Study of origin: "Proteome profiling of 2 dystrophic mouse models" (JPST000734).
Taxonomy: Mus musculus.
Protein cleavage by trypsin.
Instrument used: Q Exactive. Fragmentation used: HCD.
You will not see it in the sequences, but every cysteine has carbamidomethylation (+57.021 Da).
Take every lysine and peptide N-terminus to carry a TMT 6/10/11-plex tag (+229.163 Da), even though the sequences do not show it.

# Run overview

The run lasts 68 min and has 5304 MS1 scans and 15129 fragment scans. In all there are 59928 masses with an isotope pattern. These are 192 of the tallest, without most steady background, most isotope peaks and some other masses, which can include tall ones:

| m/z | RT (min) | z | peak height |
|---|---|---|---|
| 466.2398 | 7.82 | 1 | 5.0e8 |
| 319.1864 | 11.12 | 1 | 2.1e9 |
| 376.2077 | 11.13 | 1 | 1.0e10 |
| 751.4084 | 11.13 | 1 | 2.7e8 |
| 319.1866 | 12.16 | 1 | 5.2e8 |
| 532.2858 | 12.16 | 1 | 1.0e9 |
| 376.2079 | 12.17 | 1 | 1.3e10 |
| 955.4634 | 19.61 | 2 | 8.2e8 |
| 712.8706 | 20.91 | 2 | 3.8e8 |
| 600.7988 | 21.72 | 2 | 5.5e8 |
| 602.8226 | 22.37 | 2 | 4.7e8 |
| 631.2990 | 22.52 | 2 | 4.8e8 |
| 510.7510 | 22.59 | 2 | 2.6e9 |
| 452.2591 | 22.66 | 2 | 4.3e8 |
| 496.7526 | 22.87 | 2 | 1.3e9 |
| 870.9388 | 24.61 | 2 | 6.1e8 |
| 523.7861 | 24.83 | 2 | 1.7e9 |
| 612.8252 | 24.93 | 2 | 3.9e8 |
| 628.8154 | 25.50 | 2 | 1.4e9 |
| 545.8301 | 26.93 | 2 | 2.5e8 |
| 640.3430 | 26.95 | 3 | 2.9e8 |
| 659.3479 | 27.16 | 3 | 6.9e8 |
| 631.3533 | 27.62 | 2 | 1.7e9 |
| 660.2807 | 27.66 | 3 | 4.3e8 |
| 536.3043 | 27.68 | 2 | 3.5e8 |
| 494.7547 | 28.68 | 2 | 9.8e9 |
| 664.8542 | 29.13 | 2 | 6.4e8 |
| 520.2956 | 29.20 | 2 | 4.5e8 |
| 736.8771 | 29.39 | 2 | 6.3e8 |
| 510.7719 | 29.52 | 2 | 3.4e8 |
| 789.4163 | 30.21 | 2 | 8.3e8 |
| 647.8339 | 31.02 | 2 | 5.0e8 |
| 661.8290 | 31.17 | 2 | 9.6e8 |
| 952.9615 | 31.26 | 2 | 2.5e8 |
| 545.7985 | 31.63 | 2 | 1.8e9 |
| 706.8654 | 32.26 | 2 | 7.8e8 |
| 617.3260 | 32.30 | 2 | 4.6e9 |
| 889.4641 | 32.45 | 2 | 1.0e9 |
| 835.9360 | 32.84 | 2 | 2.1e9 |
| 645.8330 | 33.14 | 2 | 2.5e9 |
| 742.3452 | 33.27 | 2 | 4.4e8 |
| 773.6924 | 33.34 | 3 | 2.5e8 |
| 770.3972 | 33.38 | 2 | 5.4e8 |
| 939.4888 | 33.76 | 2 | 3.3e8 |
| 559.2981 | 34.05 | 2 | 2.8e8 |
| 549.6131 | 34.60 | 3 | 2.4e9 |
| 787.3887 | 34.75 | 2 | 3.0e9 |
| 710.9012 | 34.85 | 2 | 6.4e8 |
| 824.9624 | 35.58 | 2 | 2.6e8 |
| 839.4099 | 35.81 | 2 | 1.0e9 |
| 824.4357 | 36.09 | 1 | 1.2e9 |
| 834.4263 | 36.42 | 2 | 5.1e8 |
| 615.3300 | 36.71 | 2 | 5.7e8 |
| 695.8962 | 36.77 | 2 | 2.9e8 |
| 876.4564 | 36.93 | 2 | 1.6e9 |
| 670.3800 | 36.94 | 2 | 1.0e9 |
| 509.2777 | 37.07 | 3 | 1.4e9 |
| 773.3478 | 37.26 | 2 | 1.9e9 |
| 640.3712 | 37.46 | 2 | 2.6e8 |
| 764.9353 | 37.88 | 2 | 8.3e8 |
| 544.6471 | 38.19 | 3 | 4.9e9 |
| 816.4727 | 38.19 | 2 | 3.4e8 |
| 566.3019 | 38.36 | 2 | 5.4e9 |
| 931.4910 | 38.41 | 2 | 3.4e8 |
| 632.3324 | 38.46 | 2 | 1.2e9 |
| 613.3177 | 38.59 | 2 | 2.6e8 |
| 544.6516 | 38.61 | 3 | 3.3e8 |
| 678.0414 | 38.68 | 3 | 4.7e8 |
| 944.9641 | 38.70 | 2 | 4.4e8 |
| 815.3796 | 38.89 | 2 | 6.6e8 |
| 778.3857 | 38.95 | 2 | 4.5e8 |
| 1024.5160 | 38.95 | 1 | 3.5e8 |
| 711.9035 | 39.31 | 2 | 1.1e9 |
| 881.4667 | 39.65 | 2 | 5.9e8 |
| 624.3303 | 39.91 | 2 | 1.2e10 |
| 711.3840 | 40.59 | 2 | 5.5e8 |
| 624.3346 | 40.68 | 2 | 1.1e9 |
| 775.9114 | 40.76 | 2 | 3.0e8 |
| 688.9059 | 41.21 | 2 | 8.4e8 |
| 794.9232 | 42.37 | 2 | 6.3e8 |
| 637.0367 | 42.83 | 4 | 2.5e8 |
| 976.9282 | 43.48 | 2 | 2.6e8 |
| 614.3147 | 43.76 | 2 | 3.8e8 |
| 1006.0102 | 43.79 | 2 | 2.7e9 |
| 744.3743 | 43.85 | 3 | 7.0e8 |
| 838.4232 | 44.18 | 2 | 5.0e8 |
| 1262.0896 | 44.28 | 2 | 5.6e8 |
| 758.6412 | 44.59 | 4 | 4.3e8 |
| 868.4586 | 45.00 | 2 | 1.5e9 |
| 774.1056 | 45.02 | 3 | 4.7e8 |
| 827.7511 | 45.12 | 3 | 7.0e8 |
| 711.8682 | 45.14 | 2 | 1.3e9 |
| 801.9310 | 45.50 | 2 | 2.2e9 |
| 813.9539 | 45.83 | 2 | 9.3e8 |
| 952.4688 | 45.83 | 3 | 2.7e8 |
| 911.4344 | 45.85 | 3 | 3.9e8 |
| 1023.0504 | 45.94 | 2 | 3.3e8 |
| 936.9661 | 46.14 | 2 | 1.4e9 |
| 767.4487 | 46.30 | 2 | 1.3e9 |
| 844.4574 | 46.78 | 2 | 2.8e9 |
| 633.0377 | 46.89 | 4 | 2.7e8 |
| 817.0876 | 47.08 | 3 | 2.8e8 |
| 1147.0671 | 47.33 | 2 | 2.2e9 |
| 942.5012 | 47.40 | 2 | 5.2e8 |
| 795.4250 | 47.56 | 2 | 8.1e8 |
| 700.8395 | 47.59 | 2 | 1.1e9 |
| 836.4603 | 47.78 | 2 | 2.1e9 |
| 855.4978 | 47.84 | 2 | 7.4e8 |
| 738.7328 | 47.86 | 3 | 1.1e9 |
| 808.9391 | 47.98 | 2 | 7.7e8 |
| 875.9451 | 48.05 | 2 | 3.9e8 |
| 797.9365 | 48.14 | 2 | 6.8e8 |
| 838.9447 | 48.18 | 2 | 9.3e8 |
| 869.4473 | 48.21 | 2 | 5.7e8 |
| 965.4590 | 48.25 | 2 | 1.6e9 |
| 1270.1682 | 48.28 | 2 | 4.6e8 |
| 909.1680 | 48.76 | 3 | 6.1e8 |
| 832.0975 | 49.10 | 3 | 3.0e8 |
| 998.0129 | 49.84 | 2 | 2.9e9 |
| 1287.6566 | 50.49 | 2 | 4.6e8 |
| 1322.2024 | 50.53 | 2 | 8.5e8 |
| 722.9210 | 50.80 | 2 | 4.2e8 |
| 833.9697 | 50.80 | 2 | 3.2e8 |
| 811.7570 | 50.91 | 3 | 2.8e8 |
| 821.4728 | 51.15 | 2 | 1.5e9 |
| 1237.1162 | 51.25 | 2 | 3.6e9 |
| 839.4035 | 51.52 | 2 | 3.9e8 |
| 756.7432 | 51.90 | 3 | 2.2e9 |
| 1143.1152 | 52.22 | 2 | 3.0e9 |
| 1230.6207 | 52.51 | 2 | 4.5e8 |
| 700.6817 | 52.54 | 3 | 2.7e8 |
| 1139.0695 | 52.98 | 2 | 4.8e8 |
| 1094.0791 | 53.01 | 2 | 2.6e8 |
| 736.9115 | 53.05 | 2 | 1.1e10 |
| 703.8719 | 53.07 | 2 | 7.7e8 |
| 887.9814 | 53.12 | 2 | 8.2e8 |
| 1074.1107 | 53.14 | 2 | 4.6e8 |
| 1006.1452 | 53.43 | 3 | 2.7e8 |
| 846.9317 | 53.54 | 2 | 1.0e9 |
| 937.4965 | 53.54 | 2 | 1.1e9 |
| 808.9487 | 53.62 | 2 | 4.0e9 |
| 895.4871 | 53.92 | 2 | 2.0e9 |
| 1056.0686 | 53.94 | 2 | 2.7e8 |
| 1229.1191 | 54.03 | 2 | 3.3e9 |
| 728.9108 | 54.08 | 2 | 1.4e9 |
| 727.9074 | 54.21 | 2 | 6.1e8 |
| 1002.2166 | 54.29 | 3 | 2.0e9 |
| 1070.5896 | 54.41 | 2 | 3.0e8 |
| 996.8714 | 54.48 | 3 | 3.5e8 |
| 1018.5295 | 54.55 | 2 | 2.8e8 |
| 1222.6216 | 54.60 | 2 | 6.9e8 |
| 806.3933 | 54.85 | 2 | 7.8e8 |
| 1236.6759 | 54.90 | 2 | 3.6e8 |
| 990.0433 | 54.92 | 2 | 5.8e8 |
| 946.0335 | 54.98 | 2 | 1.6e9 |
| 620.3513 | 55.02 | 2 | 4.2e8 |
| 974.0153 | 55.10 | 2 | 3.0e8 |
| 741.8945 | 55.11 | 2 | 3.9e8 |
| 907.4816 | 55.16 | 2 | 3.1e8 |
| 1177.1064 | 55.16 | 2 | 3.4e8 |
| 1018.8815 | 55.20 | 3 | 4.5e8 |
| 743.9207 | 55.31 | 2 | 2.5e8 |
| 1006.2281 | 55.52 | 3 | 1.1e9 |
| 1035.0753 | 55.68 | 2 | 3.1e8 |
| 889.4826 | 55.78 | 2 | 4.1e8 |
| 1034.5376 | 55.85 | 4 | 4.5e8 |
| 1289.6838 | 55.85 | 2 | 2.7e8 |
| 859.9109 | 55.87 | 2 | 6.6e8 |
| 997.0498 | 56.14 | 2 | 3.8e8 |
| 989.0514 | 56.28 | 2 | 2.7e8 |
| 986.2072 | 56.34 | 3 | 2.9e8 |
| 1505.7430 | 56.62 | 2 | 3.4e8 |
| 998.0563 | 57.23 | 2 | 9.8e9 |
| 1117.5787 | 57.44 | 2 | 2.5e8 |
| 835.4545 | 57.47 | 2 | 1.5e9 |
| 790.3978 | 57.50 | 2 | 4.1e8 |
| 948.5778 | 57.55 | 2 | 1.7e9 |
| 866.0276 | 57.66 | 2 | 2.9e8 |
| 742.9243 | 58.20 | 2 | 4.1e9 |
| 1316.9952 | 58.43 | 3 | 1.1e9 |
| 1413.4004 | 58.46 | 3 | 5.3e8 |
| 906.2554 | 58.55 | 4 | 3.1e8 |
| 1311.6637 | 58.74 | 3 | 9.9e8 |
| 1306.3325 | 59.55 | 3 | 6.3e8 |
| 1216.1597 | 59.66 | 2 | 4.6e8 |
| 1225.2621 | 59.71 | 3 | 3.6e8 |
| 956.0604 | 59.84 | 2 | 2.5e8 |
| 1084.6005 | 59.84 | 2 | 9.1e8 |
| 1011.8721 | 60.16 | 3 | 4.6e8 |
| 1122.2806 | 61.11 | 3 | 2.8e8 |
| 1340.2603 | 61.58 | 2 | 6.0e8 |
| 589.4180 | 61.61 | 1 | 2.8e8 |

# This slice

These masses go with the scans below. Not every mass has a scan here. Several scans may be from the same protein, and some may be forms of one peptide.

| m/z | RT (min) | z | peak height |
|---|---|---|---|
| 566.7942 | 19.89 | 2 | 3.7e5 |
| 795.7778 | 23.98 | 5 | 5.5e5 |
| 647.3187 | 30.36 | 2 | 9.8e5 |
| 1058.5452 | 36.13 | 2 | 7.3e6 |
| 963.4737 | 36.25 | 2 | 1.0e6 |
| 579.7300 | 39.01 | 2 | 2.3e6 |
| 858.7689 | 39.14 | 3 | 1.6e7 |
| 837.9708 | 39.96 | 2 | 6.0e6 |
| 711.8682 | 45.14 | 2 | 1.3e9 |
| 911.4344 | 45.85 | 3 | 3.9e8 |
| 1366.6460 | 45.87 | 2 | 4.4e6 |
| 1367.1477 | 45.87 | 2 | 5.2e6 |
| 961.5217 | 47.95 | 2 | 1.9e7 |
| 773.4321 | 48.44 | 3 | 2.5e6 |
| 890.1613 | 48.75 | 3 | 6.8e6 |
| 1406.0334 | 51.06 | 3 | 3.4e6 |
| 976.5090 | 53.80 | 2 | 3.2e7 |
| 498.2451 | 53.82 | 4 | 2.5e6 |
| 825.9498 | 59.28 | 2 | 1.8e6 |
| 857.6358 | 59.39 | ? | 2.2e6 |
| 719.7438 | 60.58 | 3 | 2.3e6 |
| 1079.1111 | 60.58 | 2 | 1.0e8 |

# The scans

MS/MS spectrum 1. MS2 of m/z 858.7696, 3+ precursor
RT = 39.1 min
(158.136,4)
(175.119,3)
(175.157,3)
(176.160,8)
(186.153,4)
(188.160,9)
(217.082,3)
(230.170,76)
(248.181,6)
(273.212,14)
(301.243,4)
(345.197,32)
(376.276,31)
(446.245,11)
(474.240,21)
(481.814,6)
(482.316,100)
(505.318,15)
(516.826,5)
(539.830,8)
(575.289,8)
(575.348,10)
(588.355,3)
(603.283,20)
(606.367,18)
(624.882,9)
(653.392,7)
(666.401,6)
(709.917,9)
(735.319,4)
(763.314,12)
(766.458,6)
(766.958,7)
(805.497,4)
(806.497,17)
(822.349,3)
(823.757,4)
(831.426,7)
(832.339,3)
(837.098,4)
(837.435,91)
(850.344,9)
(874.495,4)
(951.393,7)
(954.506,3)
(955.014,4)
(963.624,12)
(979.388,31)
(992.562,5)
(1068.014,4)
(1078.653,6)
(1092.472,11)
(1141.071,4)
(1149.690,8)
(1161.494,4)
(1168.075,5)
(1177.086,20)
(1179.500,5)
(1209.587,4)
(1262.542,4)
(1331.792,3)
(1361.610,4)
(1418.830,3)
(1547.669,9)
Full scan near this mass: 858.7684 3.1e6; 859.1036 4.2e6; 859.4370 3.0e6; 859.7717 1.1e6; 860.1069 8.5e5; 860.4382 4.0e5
Peptide: DEECSELSM(+15.99)VADKTEK
Probability: 99%
Runners-up: none
From: Major urinary protein 11 (Mup11, P04938) (or a close relative)
Fragment matches:
- 217.08: int. SE
- 230.17: cleaved tag
- 345.20: b1
- 376.28: y1
- 446.25: a2
- 474.24: b2
- 482.32: y4²⁺
- 505.32: y2
- 539.83: y5²⁺
- 575.29: a3
- 575.35: y6²⁺
- 588.36: y3-H2O
- 603.28: b3
- 606.37: y3
- 624.88: y7²⁺
- 735.32: a4
- 763.31: b4
- 822.35: a5
- 832.34: b5-H2O
- 837.44: p-CH4SO³⁺
- 850.34: b5
- 951.39: a6
- 963.62: y4
- 979.39: b6
- 1078.65: y5
- 1092.47: b7
- 1149.69: y6
- 1161.49: b8-H2O
- 1179.50: b8
- 1262.54: b9-CH4SO
- 1331.79: y8-CH4SO
- 1361.61: b10-CH4SO
- 1418.83: y9-CH4SO
- 1547.67: b12-CH4SO

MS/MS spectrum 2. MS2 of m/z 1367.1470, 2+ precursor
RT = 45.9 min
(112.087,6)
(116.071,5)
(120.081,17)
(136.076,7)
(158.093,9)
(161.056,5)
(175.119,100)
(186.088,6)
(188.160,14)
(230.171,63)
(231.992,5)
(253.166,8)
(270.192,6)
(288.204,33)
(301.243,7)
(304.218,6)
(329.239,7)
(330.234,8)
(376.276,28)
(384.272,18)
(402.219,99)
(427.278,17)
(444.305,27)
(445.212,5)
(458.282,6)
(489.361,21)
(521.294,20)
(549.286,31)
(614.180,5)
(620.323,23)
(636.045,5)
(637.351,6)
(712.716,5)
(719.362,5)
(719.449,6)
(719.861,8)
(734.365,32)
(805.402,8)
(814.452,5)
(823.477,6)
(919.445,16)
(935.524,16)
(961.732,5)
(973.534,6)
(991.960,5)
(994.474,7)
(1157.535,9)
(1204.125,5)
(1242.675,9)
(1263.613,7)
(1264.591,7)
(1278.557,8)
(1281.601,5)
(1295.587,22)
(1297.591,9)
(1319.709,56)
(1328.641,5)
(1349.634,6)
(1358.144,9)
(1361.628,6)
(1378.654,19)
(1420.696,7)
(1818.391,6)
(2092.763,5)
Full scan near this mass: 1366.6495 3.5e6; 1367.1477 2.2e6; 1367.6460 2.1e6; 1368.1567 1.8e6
Peptide: GDFANANNFDNTYGQVSEDLRR as its M+1 isotope
Probability: 90%
Runners-up: none
From: Fibrinogen alpha chain (Fga, E9PV24)
Fragment matches:
- 112.09: Imm-R-NH3
- 120.08: Imm-F
- 136.08: Imm-Y
- 158.09: y1-NH3
- 175.12: y1
- 186.09: int. AN
- 230.17: cleaved tag
- 270.19: int. LR
- 402.22: b2
- 427.28: y3-NH3
- 444.31: y3
- 521.29: a3
- 549.29: b3
- 620.32: b4
- 719.36: y12²⁺
- 719.86: y12²⁺ iso1
- 734.37: b5
- 805.40: b6
- 919.45: b7
- 1157.54: y20-NH3²⁺
- 1278.56: b10-NH3
- 1295.59: b10
- 1358.14: p-NH3²⁺
- 1420.70: y12-NH3

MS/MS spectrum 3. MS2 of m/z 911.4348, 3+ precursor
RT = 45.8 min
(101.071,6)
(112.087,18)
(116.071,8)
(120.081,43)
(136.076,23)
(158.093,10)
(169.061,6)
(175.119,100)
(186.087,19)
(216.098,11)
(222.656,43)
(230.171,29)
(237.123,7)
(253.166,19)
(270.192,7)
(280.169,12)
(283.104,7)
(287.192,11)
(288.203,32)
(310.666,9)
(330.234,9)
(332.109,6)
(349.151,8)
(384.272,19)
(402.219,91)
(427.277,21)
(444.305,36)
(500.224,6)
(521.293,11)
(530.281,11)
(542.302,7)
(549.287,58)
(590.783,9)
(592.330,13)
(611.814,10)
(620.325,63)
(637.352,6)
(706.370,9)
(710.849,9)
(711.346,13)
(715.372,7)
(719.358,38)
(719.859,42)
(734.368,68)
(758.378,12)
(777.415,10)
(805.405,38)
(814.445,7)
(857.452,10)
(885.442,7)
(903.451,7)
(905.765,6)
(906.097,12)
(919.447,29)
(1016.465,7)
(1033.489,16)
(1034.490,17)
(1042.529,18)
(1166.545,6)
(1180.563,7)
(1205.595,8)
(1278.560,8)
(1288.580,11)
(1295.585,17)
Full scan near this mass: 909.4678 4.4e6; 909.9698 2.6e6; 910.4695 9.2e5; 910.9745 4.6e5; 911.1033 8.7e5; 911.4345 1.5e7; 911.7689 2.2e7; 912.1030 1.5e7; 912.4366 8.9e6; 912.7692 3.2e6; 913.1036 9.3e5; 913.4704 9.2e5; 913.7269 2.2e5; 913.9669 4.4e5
Peptide: GDFANANNFDNTYGQVSEDLRR
Probability: 99%
Runners-up: none
From: Fibrinogen alpha chain (Fga, E9PV24)
Fragment matches:
- 101.07: Imm-Q
- 112.09: Imm-R-NH3
- 120.08: Imm-F
- 136.08: Imm-Y
- 158.09: y1-NH3
- 175.12: y1
- 186.09: int. AN
- 216.10: int. NT
- 222.66: y3²⁺
- 230.17: cleaved tag
- 270.19: int. LR
- 280.17: y4²⁺
- 287.19: b1
- 332.11: int. SED
- 349.15: int. YGQ
- 402.22: b2
- 427.28: y3-NH3
- 444.31: y3
- 521.29: a3
- 530.28: y9²⁺
- 542.30: y4-NH3
- 549.29: b3
- 592.33: a4
- 611.81: y10²⁺
- 620.33: b4
- 706.37: a5
- 710.85: y12-NH3²⁺
- 711.35: y12-NH3²⁺ iso1
- 719.36: y12²⁺
- 719.86: y12²⁺ iso1
- 734.37: b5
- 758.38: y6-NH3
- 777.42: a6
- 805.41: b6
- 857.45: y7-NH3
- 905.77: p-NH3³⁺
- 906.10: p-NH3³⁺ iso1
- 919.45: b7
- 1016.47: b8-NH3
- 1033.49: b8
- 1034.49: b8 iso1
- 1042.53: y9-NH3
- 1180.56: b9
- 1205.60: y10-NH3
- 1278.56: b10-NH3
- 1295.59: b10

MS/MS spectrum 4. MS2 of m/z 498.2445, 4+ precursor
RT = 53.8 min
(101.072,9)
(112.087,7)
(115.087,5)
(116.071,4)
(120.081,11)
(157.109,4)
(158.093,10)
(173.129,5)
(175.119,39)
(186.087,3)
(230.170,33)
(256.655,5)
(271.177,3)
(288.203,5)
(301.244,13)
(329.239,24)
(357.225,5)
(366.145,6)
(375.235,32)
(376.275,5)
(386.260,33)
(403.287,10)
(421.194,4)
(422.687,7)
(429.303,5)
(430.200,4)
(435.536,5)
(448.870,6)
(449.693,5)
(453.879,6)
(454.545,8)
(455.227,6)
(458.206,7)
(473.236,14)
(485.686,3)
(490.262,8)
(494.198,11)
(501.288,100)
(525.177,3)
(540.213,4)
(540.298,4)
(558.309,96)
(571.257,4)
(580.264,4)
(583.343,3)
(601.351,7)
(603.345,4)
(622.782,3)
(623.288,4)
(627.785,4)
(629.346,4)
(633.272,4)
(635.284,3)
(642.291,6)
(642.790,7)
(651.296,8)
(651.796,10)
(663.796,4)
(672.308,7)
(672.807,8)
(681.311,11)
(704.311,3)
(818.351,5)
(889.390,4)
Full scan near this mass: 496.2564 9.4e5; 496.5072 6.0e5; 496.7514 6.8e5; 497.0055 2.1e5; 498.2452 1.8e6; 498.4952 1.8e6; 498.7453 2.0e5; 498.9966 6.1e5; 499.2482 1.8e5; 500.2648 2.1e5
Peptide: no peptide assigned

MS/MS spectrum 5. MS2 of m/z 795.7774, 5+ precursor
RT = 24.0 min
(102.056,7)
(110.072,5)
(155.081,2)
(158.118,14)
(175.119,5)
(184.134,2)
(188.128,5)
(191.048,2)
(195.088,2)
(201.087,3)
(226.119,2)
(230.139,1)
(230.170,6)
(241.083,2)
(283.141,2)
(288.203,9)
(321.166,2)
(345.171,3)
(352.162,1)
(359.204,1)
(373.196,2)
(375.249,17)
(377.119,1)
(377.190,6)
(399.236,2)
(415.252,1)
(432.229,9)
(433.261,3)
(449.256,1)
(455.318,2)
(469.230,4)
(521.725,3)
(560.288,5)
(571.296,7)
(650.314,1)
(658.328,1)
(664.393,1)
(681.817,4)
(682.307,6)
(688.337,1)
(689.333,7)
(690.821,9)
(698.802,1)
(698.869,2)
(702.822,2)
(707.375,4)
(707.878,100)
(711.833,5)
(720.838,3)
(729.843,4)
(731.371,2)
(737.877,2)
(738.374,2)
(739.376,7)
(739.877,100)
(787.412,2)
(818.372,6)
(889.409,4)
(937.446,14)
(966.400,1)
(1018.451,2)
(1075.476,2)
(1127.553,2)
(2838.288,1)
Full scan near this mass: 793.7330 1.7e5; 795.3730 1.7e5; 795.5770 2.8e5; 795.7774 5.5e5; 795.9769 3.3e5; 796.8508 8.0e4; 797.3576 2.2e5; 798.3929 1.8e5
Peptide: SDQEEAEGPQAEEDKPDGQAHETVPGPDSHTAR as its M+2 isotope
Probability: 90%
Runners-up: none
From: Rho guanine nucleotide exchange factor 10-like protein (Arhgef10l, A2AWP8)
Fragment matches:
- 102.06: Imm-E
- 110.07: Imm-H
- 175.12: y1
- 230.17: cleaved tag
- 432.23: b2
- 469.23: y9²⁺
- 560.29: b3
- 571.30: y5
- 689.33: b4
- 818.37: b5
- 889.41: b6
- 937.45: y9
- 1018.45: b7
- 1075.48: b8

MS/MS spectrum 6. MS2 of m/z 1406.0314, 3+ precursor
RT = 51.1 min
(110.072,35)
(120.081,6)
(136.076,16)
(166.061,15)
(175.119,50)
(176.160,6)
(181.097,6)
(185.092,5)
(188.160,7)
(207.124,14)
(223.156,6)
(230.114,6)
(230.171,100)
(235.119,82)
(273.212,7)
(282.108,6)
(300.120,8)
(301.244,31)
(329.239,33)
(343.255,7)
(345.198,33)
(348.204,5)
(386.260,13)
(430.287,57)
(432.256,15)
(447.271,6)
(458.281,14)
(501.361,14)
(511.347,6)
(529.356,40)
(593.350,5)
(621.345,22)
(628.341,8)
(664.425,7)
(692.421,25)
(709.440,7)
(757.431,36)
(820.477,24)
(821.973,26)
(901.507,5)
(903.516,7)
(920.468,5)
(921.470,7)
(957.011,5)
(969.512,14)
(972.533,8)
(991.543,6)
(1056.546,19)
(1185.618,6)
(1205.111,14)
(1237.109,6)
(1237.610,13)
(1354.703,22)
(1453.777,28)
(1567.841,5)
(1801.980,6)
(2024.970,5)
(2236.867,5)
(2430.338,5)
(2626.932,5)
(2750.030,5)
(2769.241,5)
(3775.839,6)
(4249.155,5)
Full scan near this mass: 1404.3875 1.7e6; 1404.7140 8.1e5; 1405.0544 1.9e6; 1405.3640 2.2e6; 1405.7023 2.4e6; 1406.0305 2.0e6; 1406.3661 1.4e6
Peptide: VTVYQM(+15.99)SLPSDSTGMEDPTQPHIVGIQSPDQQAALAR as its M+3 isotope
Probability: 65%
Runners-up: VTVYQMSLPSDSTGM(+15.99)EDPTQPHIVGIQSPDQQAALAR as its M+3 isotope (confidence 10%); VTVYQM(+15.99)SLPSDSTGMEDPTQ(+0.98)PHIVGIQSPDQQAALAR as its M+2 isotope (confidence 5%)
From: Evolutionarily conserved signaling intermediate in Toll pathway, mitochondrial (Ecsit, Q9QZH6)
Fragment matches (top candidate):
- 110.07: Imm-H
- 136.08: Imm-Y
- 175.12: y1
- 185.09: int. PS
- 207.12: int. PH-CO
- 230.11: int. TQ
- 230.17: cleaved tag
- 235.12: int. PH
- 282.11: int. PSD-H2O
- 300.12: int. PSD
- 301.24: a1
- 329.24: b1
- 348.20: int. PHI
- 430.29: b2
- 447.27: int. PHIV
- 501.36: a3
- 511.35: b3-H2O
- 529.36: b3
- 664.43: a4
- 692.42: b4
- 757.43: y7
- 820.48: b5
- 903.52: b6-CH4SO
- 969.51: y9
- 1056.55: y10
- 1354.70: y13
- 1453.78: y14

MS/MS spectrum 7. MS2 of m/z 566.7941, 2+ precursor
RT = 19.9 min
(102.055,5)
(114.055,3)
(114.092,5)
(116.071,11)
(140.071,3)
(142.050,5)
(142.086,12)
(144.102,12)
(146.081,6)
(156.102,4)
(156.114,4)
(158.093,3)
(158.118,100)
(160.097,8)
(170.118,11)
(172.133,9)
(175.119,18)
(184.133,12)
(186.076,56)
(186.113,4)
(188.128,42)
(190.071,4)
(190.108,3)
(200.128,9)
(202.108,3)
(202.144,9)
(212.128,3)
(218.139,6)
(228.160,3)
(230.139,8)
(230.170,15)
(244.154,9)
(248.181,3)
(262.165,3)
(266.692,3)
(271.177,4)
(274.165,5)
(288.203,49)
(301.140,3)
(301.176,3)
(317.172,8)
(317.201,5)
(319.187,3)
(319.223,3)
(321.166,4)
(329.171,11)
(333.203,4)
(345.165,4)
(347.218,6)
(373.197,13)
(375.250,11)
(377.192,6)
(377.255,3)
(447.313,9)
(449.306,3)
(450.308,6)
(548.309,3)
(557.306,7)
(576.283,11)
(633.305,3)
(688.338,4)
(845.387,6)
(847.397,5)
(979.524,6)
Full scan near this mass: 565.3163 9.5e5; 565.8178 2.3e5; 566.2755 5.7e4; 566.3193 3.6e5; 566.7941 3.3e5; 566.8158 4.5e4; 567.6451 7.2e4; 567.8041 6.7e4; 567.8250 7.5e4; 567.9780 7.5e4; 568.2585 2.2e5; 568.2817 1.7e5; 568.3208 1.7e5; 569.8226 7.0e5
Peptide: SSGDGPDLR
Probability: 99%
Runners-up: none
From: Nitric oxide synthase 1 (Nos1, Q9Z0J4)
Fragment matches:
- 158.09: y1-NH3
- 175.12: y1
- 230.17: cleaved tag
- 271.18: y2-NH3
- 288.20: y2
- 317.20: b1
- 557.31: y5
- 576.28: b4
- 633.31: b5
- 845.39: b7

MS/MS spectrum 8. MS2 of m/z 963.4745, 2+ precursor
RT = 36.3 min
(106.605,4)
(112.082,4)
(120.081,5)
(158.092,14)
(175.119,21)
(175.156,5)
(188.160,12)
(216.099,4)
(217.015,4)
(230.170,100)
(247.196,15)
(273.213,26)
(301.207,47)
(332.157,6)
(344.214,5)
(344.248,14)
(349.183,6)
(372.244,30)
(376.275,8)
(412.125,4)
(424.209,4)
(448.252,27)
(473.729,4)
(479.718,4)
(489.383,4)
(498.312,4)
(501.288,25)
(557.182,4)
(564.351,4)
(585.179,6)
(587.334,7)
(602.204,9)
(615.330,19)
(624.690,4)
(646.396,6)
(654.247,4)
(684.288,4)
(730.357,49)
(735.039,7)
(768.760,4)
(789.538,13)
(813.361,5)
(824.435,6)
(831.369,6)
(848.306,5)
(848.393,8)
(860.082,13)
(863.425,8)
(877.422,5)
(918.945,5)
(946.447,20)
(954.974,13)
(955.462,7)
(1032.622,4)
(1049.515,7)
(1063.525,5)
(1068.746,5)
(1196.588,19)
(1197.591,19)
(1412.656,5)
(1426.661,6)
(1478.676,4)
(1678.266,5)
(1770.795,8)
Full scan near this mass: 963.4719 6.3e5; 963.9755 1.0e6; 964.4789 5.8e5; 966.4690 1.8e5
Peptide: AAENDFSVSQAEVSSR
Probability: 99%
Runners-up: none
From: ATP-binding cassette sub-family F member 1 (Abcf1, Q6P542)
Fragment matches:
- 120.08: Imm-F
- 158.09: y1-NH3
- 175.12: y1
- 216.10: int. SQ
- 230.17: cleaved tag
- 273.21: a1
- 301.21: b1
- 332.16: y3-NH3
- 344.25: a2
- 349.18: y3
- 372.24: b2
- 448.25: y4
- 501.29: b3
- 587.33: a4
- 615.33: b4
- 730.36: b5
- 863.43: y8
- 877.42: b6
- 946.45: b7-H2O
- 1049.52: y10
- 1063.53: b8
- 1196.59: y11
- 1197.59: y11 iso1

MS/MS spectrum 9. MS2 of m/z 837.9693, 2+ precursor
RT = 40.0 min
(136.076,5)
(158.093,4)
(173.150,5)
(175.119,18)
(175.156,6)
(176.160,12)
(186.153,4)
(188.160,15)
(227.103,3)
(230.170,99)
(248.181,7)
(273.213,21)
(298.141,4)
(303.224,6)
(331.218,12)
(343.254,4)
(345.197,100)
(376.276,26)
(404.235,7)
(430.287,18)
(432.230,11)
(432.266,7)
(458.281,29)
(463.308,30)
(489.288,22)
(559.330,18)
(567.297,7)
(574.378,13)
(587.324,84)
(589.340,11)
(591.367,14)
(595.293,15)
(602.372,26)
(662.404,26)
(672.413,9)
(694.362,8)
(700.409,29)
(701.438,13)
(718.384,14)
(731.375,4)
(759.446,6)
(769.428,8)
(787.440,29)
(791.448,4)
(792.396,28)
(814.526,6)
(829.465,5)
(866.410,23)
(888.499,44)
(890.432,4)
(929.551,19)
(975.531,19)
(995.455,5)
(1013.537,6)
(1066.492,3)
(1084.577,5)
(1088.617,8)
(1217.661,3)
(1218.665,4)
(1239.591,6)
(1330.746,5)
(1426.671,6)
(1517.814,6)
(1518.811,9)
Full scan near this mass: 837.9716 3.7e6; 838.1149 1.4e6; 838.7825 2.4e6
Peptide: DIELSPEAQSK
Probability: 99%
Runners-up: none
From: Monofunctional C1-tetrahydrofolate synthase, mitochondrial (Mthfd1l, Q3V3R1)
Fragment matches:
- 227.10: int. PE
- 230.17: cleaved tag
- 298.14: int. PEA
- 345.20: b1
- 376.28: y1
- 430.29: a2
- 458.28: b2
- 463.31: y2
- 559.33: a3
- 587.32: b3
- 591.37: y3
- 662.40: y4
- 672.41: a4
- 700.41: b4
- 759.45: a5
- 769.43: b5-H2O
- 787.44: b5
- 791.45: y5
- 829.47: p-NH3²⁺
- 888.50: y6
- 975.53: y7
- 1013.54: b7
- 1084.58: b8
- 1088.62: y8
- 1217.66: y9
- 1218.67: y9 iso1
- 1330.75: y10

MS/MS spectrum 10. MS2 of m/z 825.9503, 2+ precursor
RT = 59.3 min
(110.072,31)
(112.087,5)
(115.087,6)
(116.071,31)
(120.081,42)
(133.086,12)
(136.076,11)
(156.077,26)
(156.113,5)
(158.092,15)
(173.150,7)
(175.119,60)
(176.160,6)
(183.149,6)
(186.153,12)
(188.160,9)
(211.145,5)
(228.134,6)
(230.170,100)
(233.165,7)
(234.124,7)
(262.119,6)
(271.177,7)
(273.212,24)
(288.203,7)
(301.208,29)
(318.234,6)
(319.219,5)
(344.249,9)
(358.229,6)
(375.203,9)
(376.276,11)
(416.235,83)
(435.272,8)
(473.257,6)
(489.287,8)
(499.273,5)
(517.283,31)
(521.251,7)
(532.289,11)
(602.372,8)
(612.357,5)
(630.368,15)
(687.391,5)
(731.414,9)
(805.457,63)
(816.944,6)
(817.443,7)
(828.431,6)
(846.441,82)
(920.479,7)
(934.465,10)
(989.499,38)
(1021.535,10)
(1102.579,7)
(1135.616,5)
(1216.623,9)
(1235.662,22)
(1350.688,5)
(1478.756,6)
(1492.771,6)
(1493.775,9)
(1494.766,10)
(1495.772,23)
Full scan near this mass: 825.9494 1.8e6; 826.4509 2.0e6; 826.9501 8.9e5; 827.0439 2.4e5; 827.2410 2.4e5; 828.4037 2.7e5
Peptide: ADTLTDE(+14.02)INFLR
Probability: 90%
Runners-up: none
From: Keratin, type II cytoskeletal 6A (KRT6A, P02538, Homo sapiens) (or a close relative), a common contaminant
Fragment matches:
- 112.09: Imm-R-NH3
- 120.08: Imm-F
- 158.09: y1-NH3
- 175.12: y1
- 228.13: int. IN
- 230.17: cleaved tag
- 234.12: int. NF-CO
- 262.12: int. NF
- 271.18: y2-NH3
- 273.21: a1
- 288.20: y2
- 301.21: b1
- 375.20: int. INF
- 416.24: b2
- 435.27: y3
- 489.29: a3
- 499.27: b3-H2O
- 517.28: b3
- 532.29: y4-NH3
- 602.37: a4
- 612.36: b4-H2O
- 630.37: b4
- 731.41: b5
- 805.46: y6
- 816.94: p-H2O²⁺
- 817.44: p-NH3²⁺
- 828.43: b6-H2O
- 846.44: b6
- 920.48: y7
- 989.50: b7
- 1021.54: y8
- 1102.58: b8
- 1216.62: b9
- 1235.66: y10
- 1350.69: y11

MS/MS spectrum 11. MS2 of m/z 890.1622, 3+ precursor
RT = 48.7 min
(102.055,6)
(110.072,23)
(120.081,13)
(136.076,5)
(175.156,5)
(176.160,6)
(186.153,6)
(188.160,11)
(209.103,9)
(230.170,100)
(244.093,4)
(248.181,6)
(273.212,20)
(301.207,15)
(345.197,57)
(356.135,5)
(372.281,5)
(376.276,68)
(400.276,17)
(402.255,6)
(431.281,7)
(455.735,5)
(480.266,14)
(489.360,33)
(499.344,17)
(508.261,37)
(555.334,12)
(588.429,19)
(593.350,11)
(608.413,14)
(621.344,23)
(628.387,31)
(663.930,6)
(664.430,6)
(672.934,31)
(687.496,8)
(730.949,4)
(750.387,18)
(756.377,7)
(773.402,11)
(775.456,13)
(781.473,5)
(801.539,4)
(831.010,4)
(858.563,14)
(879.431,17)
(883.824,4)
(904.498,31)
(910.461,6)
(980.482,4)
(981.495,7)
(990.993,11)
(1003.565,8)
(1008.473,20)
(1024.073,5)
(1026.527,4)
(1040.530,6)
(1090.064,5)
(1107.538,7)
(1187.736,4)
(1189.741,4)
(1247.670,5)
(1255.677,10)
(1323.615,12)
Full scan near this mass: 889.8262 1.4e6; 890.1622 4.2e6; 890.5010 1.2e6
Peptide: DYIEEEVTDEKGNVVLK as its M+1 isotope
Probability: 99%
Runners-up: none
From: Rab3 GTPase-activating protein catalytic subunit (Rab3gap1, Q80UJ7)
Fragment matches:
- 102.06: Imm-E
- 136.08: Imm-Y
- 230.17: cleaved tag
- 345.20: b1
- 376.28: y1
- 480.27: a2
- 489.36: y2
- 508.26: b2
- 588.43: y3
- 593.35: a3
- 608.41: y7²⁺
- 621.34: b3
- 663.93: y8-H2O²⁺
- 664.43: y8-H2O²⁺ iso1
- 672.93: y8²⁺
- 687.50: y4
- 750.39: b4
- 801.54: y5
- 858.56: y6
- 879.43: b5
- 883.82: p-H2O³⁺
- 980.48: a6
- 990.99: b13²⁺
- 1008.47: b6
- 1024.07: y14²⁺
- 1040.53: b14²⁺
- 1090.06: b15²⁺
- 1107.54: b7
- 1323.62: b9

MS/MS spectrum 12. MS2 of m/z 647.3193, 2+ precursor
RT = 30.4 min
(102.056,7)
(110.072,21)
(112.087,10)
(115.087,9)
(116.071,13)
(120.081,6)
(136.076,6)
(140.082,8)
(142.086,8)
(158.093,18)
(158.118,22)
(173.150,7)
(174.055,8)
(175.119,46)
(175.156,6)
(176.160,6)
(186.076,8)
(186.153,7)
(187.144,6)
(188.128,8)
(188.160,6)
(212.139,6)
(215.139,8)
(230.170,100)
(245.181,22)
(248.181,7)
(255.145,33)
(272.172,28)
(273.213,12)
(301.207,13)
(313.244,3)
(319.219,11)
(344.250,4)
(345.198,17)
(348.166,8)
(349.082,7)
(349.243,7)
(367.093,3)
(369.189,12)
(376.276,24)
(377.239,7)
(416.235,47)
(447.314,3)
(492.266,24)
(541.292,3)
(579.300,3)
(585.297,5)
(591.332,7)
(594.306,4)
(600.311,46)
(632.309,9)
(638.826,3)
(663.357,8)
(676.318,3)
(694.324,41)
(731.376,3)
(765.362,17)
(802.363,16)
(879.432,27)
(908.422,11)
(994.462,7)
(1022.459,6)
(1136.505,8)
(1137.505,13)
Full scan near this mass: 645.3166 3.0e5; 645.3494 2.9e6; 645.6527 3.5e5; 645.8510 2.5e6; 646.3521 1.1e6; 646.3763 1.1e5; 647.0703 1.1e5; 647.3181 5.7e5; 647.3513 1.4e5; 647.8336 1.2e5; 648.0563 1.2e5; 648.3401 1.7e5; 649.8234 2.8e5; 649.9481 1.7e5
Peptide: FDSDAE(+14.02)NPR
Probability: 90%
Runners-up: none
From: H-2 class I histocompatibility antigen, D-B alpha chain (H2-D1, P01899) (or a close relative)
Fragment matches:
- 112.09: Imm-R-NH3
- 120.08: Imm-F
- 158.09: y1-NH3
- 175.12: y1
- 230.17: cleaved tag
- 255.15: y2-NH3
- 272.17: y2
- 349.24: a1
- 369.19: y3-NH3
- 377.24: b1
- 492.27: b2
- 579.30: b3
- 600.31: y5
- 676.32: b4-H2O
- 694.32: b4
- 765.36: b5
- 802.36: y7
- 908.42: b6
- 994.46: a7
- 1022.46: b7

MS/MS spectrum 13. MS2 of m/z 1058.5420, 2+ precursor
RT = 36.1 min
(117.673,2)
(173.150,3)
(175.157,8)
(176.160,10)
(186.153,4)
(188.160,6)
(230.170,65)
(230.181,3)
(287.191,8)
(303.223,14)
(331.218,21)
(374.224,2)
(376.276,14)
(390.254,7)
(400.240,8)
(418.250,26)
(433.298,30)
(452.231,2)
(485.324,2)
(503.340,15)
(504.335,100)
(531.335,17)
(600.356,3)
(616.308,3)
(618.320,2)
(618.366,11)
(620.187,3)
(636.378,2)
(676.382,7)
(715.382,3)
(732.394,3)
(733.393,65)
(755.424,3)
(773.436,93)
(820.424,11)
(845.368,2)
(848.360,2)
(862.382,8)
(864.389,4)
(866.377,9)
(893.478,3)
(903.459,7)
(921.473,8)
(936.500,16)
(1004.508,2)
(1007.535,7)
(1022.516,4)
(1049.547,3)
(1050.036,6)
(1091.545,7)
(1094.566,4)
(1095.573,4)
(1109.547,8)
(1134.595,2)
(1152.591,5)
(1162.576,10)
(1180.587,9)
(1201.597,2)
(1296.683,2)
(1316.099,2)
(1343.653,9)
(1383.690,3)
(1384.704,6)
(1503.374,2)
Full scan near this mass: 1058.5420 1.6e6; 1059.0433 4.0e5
Peptide: TSLSDSTTSAYPGDAGK
Probability: 99%
Runners-up: none
From: Rab3 GTPase-activating protein catalytic subunit (Rab3gap1, Q80UJ7)
Fragment matches:
- 230.17: cleaved tag
- 303.22: a1
- 331.22: b1
- 376.28: y1
- 390.25: a2
- 400.24: b2-H2O
- 418.25: b2
- 433.30: y2
- 503.34: a3
- 504.34: y3
- 531.34: b3
- 600.36: b4-H2O
- 618.37: b4
- 676.38: y5
- 715.38: b5-H2O
- 733.39: b5
- 755.42: y6-H2O
- 773.44: y6
- 820.42: b6
- 893.48: a7
- 903.46: b7-H2O
- 921.47: b7
- 936.50: y7
- 1004.51: b8-H2O
- 1007.54: y8
- 1022.52: b8
- 1049.55: p-H2O²⁺
- 1050.04: p-NH3²⁺
- 1091.55: b9-H2O
- 1094.57: y9
- 1095.57: y9 iso1
- 1109.55: b9
- 1152.59: a10
- 1162.58: b10-H2O
- 1180.59: b10
- 1343.65: b11
- 1383.69: y12

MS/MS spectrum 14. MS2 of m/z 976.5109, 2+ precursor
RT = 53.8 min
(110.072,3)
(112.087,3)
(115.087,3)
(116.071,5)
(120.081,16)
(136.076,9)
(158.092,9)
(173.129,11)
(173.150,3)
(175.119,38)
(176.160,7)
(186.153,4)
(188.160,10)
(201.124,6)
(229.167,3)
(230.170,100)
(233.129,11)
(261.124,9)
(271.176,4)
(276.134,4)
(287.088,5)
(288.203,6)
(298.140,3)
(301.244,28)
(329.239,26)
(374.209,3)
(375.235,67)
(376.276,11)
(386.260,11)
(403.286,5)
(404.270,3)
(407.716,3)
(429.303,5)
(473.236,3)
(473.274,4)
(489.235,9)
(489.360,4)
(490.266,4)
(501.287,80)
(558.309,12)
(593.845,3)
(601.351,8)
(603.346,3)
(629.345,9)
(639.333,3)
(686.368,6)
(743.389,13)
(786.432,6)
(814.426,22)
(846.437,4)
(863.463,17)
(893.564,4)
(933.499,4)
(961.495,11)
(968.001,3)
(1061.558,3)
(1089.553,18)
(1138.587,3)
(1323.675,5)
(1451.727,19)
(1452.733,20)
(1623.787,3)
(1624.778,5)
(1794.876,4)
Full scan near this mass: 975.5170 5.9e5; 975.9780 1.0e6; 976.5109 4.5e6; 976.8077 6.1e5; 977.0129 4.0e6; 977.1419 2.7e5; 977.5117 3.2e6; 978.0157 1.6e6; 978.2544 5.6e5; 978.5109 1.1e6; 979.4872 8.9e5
Peptide: VGDGAGGAFQPYLDSLR
Probability: 99%
Runners-up: none
From: Signal recognition particle receptor subunit beta (Srprb, P47758)
Fragment matches:
- 112.09: Imm-R-NH3
- 120.08: Imm-F
- 136.08: Imm-Y
- 158.09: y1-NH3
- 173.13: int. SL-CO
- 175.12: y1
- 201.12: int. SL
- 230.17: cleaved tag
- 233.13: int. PY-CO
- 261.12: int. PY
- 271.18: y2-NH3
- 276.13: int. FQ
- 288.20: y2
- 301.24: a1
- 329.24: b1
- 374.21: int. PYL
- 375.24: y3
- 386.26: b2
- 473.24: y4-NH3
- 489.24: int. PYLD
- 490.27: y4
- 501.29: b3
- 558.31: b4
- 601.35: a5
- 603.35: y5
- 629.35: b5
- 686.37: b6
- 743.39: b7
- 786.43: a8
- 814.43: b8
- 846.44: y7-NH3
- 863.46: y7
- 933.50: a9
- 961.50: b9
- 968.00: p-NH3²⁺
- 1061.56: a10
- 1089.55: b10
- 1138.59: y9
- 1323.68: y12
- 1451.73: y14
- 1452.73: y14 iso1
- 1623.79: y16
- 1624.78: y16 iso1

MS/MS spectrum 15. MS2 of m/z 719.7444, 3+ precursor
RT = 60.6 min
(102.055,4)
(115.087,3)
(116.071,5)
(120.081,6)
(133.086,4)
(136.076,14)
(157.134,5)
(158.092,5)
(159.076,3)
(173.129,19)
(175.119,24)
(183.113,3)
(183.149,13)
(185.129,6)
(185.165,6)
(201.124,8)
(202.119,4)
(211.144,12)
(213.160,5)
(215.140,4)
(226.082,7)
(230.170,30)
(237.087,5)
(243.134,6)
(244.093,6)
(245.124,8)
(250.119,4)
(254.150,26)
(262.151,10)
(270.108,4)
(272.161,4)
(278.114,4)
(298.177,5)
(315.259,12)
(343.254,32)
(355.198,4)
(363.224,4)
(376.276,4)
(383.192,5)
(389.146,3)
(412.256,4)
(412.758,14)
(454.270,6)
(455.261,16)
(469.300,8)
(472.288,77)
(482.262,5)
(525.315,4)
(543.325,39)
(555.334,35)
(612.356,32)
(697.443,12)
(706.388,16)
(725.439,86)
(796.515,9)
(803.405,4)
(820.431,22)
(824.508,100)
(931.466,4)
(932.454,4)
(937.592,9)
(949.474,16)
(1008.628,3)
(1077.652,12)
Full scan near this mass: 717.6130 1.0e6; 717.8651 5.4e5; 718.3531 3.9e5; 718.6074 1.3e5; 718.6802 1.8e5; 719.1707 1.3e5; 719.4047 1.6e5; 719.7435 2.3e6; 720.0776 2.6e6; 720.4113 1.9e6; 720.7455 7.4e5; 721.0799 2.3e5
Peptide: LPN(+0.98)GLVIASLENYAPLSR
Probability: 98%
Runners-up: none
From: Cytochrome b-c1 complex subunit 2, mitochondrial (Uqcrc2, Q9DB77)
Fragment matches:
- 102.06: Imm-E
- 136.08: Imm-Y
- 157.13: int. IA-CO
- 158.09: y1-NH3
- 159.08: int. AS
- 173.13: int. SL-CO
- 175.12: y1
- 183.11: int. SL-H2O
- 183.15: int. PL-CO
- 185.13: int. IA
- 185.17: int. LV-CO
- 201.12: int. SL
- 211.14: int. PL
- 213.16: int. LV
- 215.14: int. LE-CO
- 226.08: int. EN-H2O
- 230.17: cleaved tag
- 243.13: int. LE
- 244.09: int. EN
- 245.12: y2-NH3
- 250.12: int. NY-CO
- 254.15: int. IAS-H2O
- 262.15: y2
- 270.11: int. PN(+0.98)G
- 272.16: int. IAS
- 278.11: int. NY
- 298.18: int. PLS
- 315.26: a1
- 343.25: b1
- 383.19: int. PN(+0.98)GL
- 455.26: y4-NH3
- 472.29: y4
- 482.26: int. PN(+0.98)GLV
- 525.32: y5-H2O
- 543.33: y5
- 555.33: b3
- 612.36: b4
- 697.44: a5
- 706.39: y6
- 725.44: b5
- 796.52: a6
- 803.41: y7-NH3
- 820.43: y7
- 824.51: b6
- 931.47: y8-H2O
- 932.45: y8-NH3
- 937.59: b7
- 949.47: y8
- 1008.63: b8
- 1077.65: b9-H2O

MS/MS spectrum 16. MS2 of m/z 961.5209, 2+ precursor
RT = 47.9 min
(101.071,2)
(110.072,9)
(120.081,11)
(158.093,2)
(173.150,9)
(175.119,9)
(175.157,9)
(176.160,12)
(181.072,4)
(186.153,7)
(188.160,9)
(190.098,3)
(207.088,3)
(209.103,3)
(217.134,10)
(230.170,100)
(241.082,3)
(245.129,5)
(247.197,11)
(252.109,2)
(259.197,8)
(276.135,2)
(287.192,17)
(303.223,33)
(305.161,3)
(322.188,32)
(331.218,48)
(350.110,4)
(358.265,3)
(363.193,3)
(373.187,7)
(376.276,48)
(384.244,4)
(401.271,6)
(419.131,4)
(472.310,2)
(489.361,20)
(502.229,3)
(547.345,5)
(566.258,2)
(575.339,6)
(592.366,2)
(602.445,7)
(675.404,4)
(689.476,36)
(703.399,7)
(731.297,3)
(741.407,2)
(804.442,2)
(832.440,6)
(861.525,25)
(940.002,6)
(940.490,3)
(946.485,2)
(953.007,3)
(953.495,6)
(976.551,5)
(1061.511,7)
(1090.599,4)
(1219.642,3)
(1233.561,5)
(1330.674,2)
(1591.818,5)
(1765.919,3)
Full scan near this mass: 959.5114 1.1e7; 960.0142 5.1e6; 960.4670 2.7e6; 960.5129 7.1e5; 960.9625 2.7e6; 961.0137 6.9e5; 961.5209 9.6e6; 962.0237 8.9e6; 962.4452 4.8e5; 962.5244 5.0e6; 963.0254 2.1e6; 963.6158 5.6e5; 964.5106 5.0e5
Peptide: TPFQENDGDSLLK
Probability: 99%
Runners-up: none
From: LIM and calponin homology domains-containing protein 1 (Limch1, Q3UH68)
Fragment matches:
- 101.07: Imm-Q
- 120.08: Imm-F
- 217.13: int. PF-CO
- 230.17: cleaved tag
- 245.13: int. PF
- 276.14: int. FQ
- 303.22: a1
- 331.22: b1
- 358.27: y1-H2O
- 373.19: int. PFQ
- 376.28: y1
- 489.36: y2
- 502.23: int. PFQE
- 547.35: a3
- 575.34: b3
- 602.45: y3
- 675.40: a4
- 689.48: y4
- 703.40: b4
- 731.30: int. PFQEND
- 804.44: a5
- 832.44: b5
- 861.53: y6
- 946.49: b6
- 953.01: p-NH3²⁺
- 976.55: y7
- 1061.51: b7
- 1090.60: y8
- 1219.64: y9
- 1233.56: b9
- 1330.67: y10-NH3
- 1591.82: y12

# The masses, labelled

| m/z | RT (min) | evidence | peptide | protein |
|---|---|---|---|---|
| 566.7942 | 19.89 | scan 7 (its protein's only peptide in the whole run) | SSGDGPDLR | Nos1 (rests on one peptide) |
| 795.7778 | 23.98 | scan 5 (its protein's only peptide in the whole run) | SDQEEAEGPQAEEDKPDGQAHETVPGPDSHTAR as its M+2 isotope | Arhgef10l (rests on one peptide) |
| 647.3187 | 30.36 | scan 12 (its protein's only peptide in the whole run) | FDSDAE(+14.02)NPR | H2-D1 (or a close relative) (rests on one peptide) |
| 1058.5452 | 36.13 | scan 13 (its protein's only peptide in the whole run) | TSLSDSTTSAYPGDAGK | Rab3gap1 (rests on one peptide) |
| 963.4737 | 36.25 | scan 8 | AAENDFSVSQAEVSSR | Abcf1 |
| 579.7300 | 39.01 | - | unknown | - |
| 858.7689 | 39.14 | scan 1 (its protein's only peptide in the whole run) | DEECSELSM(+15.99)VADKTEK | Mup11 (or a close relative) (rests on one peptide) |
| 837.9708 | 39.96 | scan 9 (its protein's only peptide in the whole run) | DIELSPEAQSK | Mthfd1l (rests on one peptide) |
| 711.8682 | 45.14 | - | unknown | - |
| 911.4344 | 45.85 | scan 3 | GDFANANNFDNTYGQVSEDLRR | Fga |
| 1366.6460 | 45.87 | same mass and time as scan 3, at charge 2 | GDFANANNFDNTYGQVSEDLRR | Fga |
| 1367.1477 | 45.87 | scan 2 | GDFANANNFDNTYGQVSEDLRR as its M+1 isotope | Fga |
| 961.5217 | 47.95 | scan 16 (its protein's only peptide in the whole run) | TPFQENDGDSLLK | Limch1 (rests on one peptide) |
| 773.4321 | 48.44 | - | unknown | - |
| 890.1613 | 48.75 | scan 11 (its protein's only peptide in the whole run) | DYIEEEVTDEKGNVVLK as its M+1 isotope | Rab3gap1 (rests on one peptide) |
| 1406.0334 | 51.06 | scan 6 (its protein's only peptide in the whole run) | VTVYQM(+15.99)SLPSDSTGMEDPTQPHIVGIQSPDQQAALAR as its M+3 isotope (modification uncertain) | Ecsit (rests on one peptide) |
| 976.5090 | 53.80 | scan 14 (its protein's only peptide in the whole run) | VGDGAGGAFQPYLDSLR | Srprb (rests on one peptide) |
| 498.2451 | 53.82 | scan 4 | unknown | - |
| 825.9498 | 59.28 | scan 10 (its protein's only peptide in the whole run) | ADTLTDE(+14.02)INFLR | KRT6A of Homo sapiens (or a close relative), a contaminant (rests on one peptide) |
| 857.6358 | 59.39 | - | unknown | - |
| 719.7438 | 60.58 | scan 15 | LPN(+0.98)GLVIASLENYAPLSR | Uqcrc2 |
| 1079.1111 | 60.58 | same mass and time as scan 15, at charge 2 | LPN(+0.98)GLVIASLENYAPLSR | Uqcrc2 |

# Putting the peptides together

- Scans 11 and 13: 2 peptides of Rab3 GTPase-activating protein catalytic subunit (Rab3gap1, Q80UJ7). These scans cover residues 535-551 and 706-722 of its 981 residues.